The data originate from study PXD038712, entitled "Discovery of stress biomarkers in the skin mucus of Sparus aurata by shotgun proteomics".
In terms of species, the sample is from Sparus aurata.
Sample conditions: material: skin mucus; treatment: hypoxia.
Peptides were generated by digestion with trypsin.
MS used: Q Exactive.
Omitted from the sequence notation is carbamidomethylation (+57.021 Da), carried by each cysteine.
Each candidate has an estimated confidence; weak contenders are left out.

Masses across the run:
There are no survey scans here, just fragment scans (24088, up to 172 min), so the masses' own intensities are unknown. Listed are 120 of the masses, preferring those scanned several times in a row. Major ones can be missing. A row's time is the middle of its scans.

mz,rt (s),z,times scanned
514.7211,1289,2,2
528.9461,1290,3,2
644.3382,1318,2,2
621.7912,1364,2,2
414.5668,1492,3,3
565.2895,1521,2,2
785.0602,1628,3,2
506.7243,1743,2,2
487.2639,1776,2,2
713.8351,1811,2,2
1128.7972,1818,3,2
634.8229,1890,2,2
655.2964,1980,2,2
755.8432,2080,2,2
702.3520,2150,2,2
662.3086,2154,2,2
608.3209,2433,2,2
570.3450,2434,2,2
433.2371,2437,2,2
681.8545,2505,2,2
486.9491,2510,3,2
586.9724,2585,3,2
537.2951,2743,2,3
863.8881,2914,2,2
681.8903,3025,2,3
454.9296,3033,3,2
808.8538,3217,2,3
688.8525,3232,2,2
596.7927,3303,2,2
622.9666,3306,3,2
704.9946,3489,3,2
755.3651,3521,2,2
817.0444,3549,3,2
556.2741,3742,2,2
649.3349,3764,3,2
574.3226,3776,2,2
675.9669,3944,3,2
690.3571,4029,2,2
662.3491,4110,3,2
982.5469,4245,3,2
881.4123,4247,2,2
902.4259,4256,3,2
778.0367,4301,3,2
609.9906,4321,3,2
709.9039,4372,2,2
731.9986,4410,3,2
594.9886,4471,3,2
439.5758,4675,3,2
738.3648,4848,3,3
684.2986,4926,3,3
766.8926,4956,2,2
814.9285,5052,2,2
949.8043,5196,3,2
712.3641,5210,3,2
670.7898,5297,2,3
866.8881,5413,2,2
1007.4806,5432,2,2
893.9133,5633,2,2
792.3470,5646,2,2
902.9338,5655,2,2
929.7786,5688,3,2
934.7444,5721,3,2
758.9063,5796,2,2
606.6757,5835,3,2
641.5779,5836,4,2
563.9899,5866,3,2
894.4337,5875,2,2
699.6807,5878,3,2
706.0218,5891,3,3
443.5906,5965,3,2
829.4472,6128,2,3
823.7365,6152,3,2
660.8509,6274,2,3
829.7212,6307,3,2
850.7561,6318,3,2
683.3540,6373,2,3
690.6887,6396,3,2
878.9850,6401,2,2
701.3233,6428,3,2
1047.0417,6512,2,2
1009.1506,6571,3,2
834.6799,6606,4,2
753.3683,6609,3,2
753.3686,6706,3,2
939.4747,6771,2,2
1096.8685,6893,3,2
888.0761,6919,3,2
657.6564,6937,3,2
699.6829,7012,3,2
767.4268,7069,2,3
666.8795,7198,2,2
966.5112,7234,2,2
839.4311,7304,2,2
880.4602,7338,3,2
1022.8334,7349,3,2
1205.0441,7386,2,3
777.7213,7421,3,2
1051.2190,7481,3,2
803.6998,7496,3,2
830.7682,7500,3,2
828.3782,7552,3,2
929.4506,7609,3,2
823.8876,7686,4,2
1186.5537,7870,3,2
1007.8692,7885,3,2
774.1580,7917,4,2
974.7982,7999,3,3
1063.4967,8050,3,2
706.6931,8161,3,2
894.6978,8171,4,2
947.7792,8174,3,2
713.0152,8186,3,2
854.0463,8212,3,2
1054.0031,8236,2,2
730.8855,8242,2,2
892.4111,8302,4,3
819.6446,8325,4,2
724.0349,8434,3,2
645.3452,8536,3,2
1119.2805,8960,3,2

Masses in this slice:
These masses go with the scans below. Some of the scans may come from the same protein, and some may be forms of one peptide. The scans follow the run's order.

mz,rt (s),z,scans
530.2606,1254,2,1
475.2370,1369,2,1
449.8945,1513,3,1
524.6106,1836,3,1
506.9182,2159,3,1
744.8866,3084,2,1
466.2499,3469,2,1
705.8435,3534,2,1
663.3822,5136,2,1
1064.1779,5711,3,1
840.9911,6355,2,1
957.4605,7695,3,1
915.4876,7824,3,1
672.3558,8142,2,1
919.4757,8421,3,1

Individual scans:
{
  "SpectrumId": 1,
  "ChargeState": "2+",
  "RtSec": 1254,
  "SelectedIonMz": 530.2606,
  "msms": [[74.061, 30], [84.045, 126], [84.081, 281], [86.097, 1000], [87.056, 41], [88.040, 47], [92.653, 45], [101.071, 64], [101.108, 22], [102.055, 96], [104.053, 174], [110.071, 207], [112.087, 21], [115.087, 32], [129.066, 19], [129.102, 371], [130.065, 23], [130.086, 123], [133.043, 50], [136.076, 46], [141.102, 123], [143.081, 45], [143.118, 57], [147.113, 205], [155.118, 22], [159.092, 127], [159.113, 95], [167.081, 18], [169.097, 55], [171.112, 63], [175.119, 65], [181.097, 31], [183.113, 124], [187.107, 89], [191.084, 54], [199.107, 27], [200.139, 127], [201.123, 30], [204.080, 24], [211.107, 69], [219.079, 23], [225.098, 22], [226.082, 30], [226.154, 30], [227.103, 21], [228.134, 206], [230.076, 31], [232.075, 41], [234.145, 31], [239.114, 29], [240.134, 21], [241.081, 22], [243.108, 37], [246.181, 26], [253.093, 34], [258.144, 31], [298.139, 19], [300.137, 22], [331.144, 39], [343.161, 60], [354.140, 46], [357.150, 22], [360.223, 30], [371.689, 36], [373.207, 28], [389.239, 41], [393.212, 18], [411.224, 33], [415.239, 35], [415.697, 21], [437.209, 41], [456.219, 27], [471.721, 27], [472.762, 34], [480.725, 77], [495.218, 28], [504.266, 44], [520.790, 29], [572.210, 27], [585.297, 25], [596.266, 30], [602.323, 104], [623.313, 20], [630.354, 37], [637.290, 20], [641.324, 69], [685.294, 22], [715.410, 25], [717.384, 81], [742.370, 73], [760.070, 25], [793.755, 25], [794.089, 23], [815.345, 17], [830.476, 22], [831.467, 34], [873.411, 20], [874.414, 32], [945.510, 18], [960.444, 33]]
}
Best hit: VSMTHDLEK - 0.99
From: Lysine--tRNA ligase (KARS1, A0A671XL88)
Ions assigned:
  74.061 immonium T
  84.045 immonium E-H2O
  84.081 immonium K-NH3
  86.097 immonium L/I
  88.040 immonium D
  101.108 immonium K
  102.055 immonium E
  104.053 immonium M
  110.071 immonium H
  129.102 y1-H2O
  130.086 y1-NH3
  147.113 y1
  159.113 a2
  169.097 b2-H2O
  187.107 b2
  258.144 y2-H2O
  300.137 b3-H2O
  354.140 internal THD
  371.689 y6(2+)
  389.239 y3
  437.209 y7(2+)
  471.721 y8-H2O(2+)
  480.725 y8(2+)
  495.218 internal HDLE
  504.266 y4
  623.313 y5-H2O
  641.324 y5
  742.370 y6
  873.411 y7
  960.444 y8

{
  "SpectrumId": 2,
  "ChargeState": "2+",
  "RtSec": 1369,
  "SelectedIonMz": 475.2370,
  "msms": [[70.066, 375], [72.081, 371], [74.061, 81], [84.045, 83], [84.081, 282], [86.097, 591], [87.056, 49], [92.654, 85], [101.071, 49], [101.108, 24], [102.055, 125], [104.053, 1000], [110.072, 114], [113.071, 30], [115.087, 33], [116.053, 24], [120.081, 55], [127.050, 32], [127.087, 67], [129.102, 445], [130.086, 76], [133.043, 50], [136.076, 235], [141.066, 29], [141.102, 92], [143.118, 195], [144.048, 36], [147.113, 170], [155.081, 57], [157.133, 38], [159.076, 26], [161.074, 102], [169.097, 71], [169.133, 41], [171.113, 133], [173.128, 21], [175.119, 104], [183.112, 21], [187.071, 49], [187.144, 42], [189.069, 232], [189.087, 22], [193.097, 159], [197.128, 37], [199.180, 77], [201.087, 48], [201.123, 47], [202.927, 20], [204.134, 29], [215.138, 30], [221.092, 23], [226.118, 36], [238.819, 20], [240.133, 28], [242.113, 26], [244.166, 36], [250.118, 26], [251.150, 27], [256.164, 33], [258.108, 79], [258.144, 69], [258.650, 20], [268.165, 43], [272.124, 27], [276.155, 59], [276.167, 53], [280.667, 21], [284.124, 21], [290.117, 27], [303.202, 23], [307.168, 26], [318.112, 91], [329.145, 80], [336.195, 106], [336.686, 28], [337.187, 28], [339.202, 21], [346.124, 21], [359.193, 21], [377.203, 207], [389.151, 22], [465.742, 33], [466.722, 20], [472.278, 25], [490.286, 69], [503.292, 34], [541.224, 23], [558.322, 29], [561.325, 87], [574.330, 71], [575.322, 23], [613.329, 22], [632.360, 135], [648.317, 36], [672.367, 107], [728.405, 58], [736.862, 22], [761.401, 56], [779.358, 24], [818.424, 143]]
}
Best hit: MGEAAITEK - 0.99
From: Nuclear migration protein nudC (NUDC, A0A671UTP3)
Ions assigned:
  74.061 immonium T
  84.045 immonium E-H2O
  84.081 immonium K-NH3
  86.097 immonium L/I
  101.108 immonium K
  102.055 immonium E
  104.053 immonium M
  129.102 y1-H2O
  130.086 y1-NH3
  147.113 y1
  161.074 a2
  189.069 b2
  256.164 internal AAI
  258.108 internal GEA
  258.144 y2-H2O
  272.124 internal EAA
  276.155 y2
  290.117 a3
  318.112 b3
  329.145 internal GEAA
  359.193 y3-H2O
  377.203 y3
  389.151 b4
  466.722 precursor-NH3(2+)
  472.278 y4-H2O
  490.286 y4
  561.325 y5
  632.360 y6
  761.401 y7
  818.424 y8

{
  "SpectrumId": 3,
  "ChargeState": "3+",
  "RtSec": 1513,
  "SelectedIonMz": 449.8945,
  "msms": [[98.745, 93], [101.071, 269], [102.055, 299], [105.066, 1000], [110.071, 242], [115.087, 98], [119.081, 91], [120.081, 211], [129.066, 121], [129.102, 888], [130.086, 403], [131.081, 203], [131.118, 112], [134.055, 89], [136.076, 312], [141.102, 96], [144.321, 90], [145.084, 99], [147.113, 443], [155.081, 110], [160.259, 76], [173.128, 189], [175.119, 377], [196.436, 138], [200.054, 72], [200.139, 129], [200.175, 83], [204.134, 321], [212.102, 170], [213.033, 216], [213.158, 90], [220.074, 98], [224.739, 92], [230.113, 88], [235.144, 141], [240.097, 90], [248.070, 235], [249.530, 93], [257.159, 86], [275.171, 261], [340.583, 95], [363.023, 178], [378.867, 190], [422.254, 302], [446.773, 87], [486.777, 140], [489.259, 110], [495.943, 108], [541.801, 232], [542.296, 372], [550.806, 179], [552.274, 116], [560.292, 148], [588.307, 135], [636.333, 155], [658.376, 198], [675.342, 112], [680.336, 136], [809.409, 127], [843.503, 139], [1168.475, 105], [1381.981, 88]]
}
Best hit: SCQEAERLVAGK - 0.99
From: Dolichyl-diphosphooligosaccharide--protein glycosyltransferase subunit 1 (RPN1, A0A671VF76)
Ions assigned:
  101.071 immonium Q
  102.055 immonium E
  129.102 y1-H2O
  130.086 y1-NH3
  147.113 y1
  204.134 y2
  220.074 a2
  248.070 b2
  257.159 y3-H2O
  275.171 y3
  422.254 y8(2+)
  486.777 y9(2+)
  541.801 y10-H2O(2+)
  542.296 y10-NH3(2+)
  550.806 y10(2+)
  843.503 y8

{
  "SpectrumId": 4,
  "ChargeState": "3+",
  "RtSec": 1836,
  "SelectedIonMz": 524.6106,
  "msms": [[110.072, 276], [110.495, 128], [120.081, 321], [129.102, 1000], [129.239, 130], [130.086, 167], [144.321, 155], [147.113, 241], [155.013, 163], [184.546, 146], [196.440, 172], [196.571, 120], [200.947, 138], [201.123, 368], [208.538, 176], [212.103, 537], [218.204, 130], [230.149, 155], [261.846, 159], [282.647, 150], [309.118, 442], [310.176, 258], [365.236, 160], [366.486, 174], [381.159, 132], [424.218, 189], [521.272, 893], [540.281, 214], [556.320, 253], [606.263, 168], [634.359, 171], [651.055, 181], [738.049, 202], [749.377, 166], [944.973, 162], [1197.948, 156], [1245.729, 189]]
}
Best hit: IKPNAGNGADLPNYK - 0.90
From: Nuclear migration protein nudC (NUDC, A0A671UTP3)
Ions assigned:
  129.102 y1-H2O
  130.086 y1-NH3
  147.113 y1
  310.176 y2
  424.218 y3
  521.272 y4
  634.359 y5
  749.377 y6

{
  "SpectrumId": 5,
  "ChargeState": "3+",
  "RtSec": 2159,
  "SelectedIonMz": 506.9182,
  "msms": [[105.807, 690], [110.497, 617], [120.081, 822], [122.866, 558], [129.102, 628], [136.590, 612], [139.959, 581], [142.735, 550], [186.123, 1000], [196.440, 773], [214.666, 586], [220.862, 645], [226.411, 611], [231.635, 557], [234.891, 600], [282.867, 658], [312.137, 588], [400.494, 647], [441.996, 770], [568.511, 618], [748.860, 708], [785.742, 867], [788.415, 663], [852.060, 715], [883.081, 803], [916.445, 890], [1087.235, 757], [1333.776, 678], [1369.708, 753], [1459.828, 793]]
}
Best hit: none found

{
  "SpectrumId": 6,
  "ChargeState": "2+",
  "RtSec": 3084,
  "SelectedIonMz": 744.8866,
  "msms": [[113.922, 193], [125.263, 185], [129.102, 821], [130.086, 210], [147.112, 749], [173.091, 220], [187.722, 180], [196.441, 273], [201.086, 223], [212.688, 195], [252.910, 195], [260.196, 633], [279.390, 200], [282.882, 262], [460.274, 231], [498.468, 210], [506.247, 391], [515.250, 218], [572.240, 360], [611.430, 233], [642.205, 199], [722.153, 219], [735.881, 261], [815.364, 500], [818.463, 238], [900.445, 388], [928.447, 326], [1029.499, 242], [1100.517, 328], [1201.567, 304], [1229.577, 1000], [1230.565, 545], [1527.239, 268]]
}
Best hit: RNGEDVSGLTAELK - 0.99
From: Glutathione S-transferase omega (GSTO1, A0A671WJM6)
Ions assigned:
  129.102 y1-H2O
  130.086 y1-NH3
  147.112 y1
  173.091 internal TA
  201.086 internal AE
  260.196 y2
  460.274 y4
  506.247 b10-H2O(2+)
  515.250 b10(2+)
  572.240 b5
  735.881 precursor-H2O(2+)
  815.364 b8
  818.463 y8
  900.445 a9
  928.447 b9
  1029.499 b10
  1100.517 b11
  1229.577 b12

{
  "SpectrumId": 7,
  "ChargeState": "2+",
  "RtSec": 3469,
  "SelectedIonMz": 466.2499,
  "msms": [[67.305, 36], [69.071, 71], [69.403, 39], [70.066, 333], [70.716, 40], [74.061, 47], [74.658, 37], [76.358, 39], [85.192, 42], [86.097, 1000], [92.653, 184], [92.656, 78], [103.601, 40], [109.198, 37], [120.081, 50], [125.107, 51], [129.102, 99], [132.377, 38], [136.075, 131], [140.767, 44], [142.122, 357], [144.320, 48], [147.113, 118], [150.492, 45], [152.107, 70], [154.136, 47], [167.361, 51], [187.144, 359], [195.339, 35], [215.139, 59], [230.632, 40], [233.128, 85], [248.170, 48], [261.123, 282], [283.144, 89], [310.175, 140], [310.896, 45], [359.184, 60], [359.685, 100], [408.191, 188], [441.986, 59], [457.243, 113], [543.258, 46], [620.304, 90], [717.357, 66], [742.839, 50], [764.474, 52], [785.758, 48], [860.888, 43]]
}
Best hit: ITPYFYK - 0.98
From: Glutathione S-transferase omega (GSTO1, A0A671WJM6)
Ions assigned:
  70.066 immonium P
  74.061 immonium T
  86.097 immonium L/I
  120.081 immonium F
  129.102 y1-H2O
  136.075 immonium Y
  147.113 y1
  187.144 a2
  215.139 b2
  233.128 internal PY-CO
  261.123 internal PY
  310.175 y2
  359.184 y5(2+)
  408.191 internal PYF
  457.243 y3
  620.304 y4
  717.357 y5

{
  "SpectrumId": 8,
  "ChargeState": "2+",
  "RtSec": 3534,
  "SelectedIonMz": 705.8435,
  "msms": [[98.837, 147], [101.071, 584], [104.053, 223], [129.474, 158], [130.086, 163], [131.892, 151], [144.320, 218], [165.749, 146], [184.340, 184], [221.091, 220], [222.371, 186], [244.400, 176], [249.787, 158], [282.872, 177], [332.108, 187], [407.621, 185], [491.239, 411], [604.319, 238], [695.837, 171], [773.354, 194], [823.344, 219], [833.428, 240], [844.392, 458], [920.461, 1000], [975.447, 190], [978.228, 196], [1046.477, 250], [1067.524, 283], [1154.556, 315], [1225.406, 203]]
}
Best hit: GAQSFSTQLGQMR - 0.90
From: Cytosolic 5'-nucleotidase 1B-like (LOC115586106, A0A671YJJ7)
Ions assigned:
  101.071 a2
  104.053 immonium M
  491.239 y4
  604.319 y5
  833.428 y7
  1067.524 y9
  1154.556 y10

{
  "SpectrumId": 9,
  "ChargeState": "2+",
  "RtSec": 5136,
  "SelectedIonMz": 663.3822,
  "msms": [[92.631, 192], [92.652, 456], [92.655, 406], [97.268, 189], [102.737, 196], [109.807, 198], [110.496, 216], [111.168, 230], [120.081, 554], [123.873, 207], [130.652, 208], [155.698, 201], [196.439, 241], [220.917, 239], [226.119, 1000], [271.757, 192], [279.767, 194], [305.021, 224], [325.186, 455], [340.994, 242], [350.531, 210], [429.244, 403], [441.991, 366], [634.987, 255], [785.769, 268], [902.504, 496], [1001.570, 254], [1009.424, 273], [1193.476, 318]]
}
Best hit: not identified

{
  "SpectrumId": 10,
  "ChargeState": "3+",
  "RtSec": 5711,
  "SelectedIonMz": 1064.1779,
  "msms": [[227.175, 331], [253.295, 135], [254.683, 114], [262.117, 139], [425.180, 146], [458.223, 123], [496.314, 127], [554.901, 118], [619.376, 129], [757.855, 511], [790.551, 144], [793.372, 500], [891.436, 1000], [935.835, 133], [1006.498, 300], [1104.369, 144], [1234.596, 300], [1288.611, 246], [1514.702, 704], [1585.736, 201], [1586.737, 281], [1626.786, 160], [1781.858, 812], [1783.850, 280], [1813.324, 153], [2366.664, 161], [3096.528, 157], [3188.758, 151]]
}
Best hit: LLSQEEGEYFNVPVAPEGEEGNEELRQK - 0.60
From: Protein kinase C (PRKCB, A0A671XT61), if the peptide is right
Ions assigned:
  227.175 b2
  262.117 internal FN
  425.180 internal YFN
  458.223 internal LSQE
  757.855 y13(2+)
  793.372 y14(2+)
  891.436 y16(2+)
  1288.611 y11
  1514.702 y13
  1585.736 y14
  1586.737 y14 M+1
  1781.858 y16

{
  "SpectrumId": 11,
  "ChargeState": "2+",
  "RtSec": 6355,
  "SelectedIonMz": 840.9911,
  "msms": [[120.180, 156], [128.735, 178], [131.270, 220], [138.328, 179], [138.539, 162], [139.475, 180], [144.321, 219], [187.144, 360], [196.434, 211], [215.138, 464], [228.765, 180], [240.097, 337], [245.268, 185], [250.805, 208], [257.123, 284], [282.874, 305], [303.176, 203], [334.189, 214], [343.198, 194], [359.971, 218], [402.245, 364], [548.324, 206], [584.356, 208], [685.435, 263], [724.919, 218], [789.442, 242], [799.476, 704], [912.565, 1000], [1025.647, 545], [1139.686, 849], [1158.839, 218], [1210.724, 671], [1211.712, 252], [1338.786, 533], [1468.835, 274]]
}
Best hit: TLQQANLLNAVIVQR - 0.99
From: NSFL1 cofactor p47 (NSFL1C, A0A671WXW5)
Ions assigned:
  187.144 a2
  215.138 b2
  257.123 internal QQ
  303.176 y2
  343.198 b3
  402.245 y3
  685.435 y6
  799.476 y7
  912.565 y8
  1025.647 y9
  1139.686 y10
  1210.724 y11
  1338.786 y12

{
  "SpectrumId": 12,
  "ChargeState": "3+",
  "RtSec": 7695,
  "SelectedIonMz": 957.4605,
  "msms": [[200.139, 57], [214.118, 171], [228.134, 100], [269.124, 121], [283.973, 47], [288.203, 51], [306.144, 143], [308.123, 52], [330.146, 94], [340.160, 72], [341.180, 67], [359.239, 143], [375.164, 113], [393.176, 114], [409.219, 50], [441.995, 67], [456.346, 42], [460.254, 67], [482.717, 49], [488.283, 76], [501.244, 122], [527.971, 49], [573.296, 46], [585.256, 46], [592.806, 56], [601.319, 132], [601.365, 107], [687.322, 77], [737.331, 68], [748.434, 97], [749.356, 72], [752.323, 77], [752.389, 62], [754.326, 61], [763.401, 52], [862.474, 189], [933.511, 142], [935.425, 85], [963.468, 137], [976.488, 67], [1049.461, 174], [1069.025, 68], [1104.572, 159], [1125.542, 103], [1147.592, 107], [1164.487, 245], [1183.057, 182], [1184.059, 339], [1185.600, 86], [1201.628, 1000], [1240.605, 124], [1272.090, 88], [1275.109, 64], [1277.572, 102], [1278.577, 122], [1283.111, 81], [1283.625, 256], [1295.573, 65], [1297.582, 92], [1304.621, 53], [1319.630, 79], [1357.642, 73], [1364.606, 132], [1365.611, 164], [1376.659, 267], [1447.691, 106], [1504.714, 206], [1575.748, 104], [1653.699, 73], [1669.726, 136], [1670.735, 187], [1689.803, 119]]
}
Best hit: TGFSLDNGELRNYSDPGNANFLEAIR - 0.99
From: NSFL1 cofactor p47 (NSFL1C, A0A671WXW5)
Ions assigned:
  269.124 internal PGN
  288.203 y2
  306.144 b3
  340.160 internal PGNA
  359.239 y3
  375.164 b4-H2O
  393.176 b4
  488.283 y4
  592.806 y11-NH3(2+)
  601.319 y11(2+)
  601.365 y5
  748.434 y6
  862.474 y7
  933.511 y8
  1104.572 y10
  1125.542 y20(2+)
  1183.057 y21(2+)
  1201.628 y11
  1283.111 y23(2+)
  1304.621 b12
  1376.659 y25-NH3(2+)
  1669.726 b15
  1670.735 b15 M+1

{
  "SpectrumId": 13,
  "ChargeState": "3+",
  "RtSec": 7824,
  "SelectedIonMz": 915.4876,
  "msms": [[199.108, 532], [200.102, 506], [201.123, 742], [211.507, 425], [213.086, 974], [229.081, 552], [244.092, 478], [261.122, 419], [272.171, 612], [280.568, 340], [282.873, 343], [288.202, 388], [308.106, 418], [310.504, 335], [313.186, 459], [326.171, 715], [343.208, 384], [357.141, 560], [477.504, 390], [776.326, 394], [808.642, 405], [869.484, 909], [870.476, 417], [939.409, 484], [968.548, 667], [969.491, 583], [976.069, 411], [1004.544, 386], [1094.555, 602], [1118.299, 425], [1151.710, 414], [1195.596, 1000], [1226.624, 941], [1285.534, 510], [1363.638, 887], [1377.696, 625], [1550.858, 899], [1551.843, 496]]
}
Best hit: VKDQLEAANPEPIIEEVDLANLAPR - 0.90
From: Coiled-coil domain containing 12 (ccdc12, A0A671W636)
Ions assigned:
  272.171 y2
  326.171 b3-NH3
  343.208 y3
  869.484 y8
  968.548 y9
  969.491 b9
  1195.596 b11
  1226.624 y11

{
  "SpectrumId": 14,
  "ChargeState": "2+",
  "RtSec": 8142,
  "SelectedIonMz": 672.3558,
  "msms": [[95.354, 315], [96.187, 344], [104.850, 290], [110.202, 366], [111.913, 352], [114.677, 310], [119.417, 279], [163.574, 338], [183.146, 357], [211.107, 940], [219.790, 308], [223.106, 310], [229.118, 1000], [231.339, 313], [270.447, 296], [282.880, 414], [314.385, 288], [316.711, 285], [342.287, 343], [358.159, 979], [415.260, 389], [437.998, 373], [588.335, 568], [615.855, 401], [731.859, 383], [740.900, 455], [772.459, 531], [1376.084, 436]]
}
Best hit: [Acetyl]-SVEVDALLQEAK - 0.90
From: Cytokine receptor-like factor 3 (LOC115575493, A0A671X5X8)
Ions assigned:
  211.107 b2-H2O
  229.118 b2
  358.159 b3
  588.335 y5
  772.459 y7

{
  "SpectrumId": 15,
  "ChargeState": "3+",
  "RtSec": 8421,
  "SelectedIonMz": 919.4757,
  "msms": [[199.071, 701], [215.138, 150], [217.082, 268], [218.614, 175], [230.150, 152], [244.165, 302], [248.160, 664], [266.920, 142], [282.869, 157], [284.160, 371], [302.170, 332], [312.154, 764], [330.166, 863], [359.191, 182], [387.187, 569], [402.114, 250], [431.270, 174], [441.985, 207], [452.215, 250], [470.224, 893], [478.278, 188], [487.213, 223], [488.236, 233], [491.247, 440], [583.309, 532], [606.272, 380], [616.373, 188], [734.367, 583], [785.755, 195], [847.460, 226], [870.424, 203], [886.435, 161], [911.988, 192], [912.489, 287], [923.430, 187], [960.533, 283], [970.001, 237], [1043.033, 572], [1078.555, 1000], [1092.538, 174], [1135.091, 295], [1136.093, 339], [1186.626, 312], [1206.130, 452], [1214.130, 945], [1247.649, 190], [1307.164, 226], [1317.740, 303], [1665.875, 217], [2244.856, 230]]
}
Best hit: [Acetyl]-SSLGTLAFDEYGRPFIIIKDQDTK - 0.99
From: T-complex protein 1 subunit epsilon (CCT5, A0A671XH78)
Ions assigned:
  199.071 b2-H2O
  215.138 internal TL
  217.082 b2
  230.150 y2-H2O
  248.160 y2
  302.170 a3
  312.154 b3-H2O
  330.166 b3
  359.191 a4
  387.187 b4
  470.224 b5-H2O
  487.213 internal KDQD
  488.236 b5
  491.247 y4
  583.309 b6-H2O
  606.272 y5
  734.367 y6
  911.988 y15(2+)
  912.489 y15(2+) M+1
  960.533 y8
  1043.033 y17(2+)
  1078.555 y18(2+)
  1135.091 y19(2+)
  1214.130 y21(2+)
  1317.740 y11

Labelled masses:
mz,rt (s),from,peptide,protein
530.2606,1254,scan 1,VSMTHDLEK,KARS1
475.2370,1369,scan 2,MGEAAITEK,NUDC
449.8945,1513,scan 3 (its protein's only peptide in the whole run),SCQEAERLVAGK,RPN1 (rests on one peptide)
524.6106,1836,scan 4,IKPNAGNGADLPNYK,NUDC
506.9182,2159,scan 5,unassigned,-
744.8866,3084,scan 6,RNGEDVSGLTAELK,GSTO1
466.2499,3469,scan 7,ITPYFYK,GSTO1
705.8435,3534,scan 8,GAQSFSTQLGQMR,Cytosolic 5'-nucleotidase 1B-like (A0A671YJJ7)
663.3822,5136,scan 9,unassigned,-
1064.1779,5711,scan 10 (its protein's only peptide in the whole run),LLSQEEGEYFNVPVAPEGEEGNEELRQK (uncertain),"PRKCB, if the peptide is right (rests on one peptide)"
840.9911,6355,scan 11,TLQQANLLNAVIVQR,NSFL1C
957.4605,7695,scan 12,TGFSLDNGELRNYSDPGNANFLEAIR,NSFL1C
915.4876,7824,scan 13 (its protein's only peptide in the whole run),VKDQLEAANPEPIIEEVDLANLAPR,ccdc12 (rests on one peptide)
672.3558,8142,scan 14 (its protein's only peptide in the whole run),[Acetyl]-SVEVDALLQEAK,Cytokine receptor-like factor 3 (A0A671X5X8) (rests on one peptide)
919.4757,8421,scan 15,[Acetyl]-SSLGTLAFDEYGRPFIIIKDQDTK,CCT5

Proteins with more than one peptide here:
- Scans 2 and 4: 2 peptides of Nuclear migration protein nudC (NUDC, A0A671UTP3). These scans cover residues 129-137 and 162-176 of its 334 residues.
- Scans 6 and 7: 2 peptides of Glutathione S-transferase omega (GSTO1, A0A671WJM6). These scans cover residues 121-127 and 133-146 of its 239 residues.
- Scans 11 and 12: 2 peptides of NSFL1 cofactor p47 (NSFL1C, A0A671WXW5). These scans cover residues 191-216 and 358-372 of its 374 residues.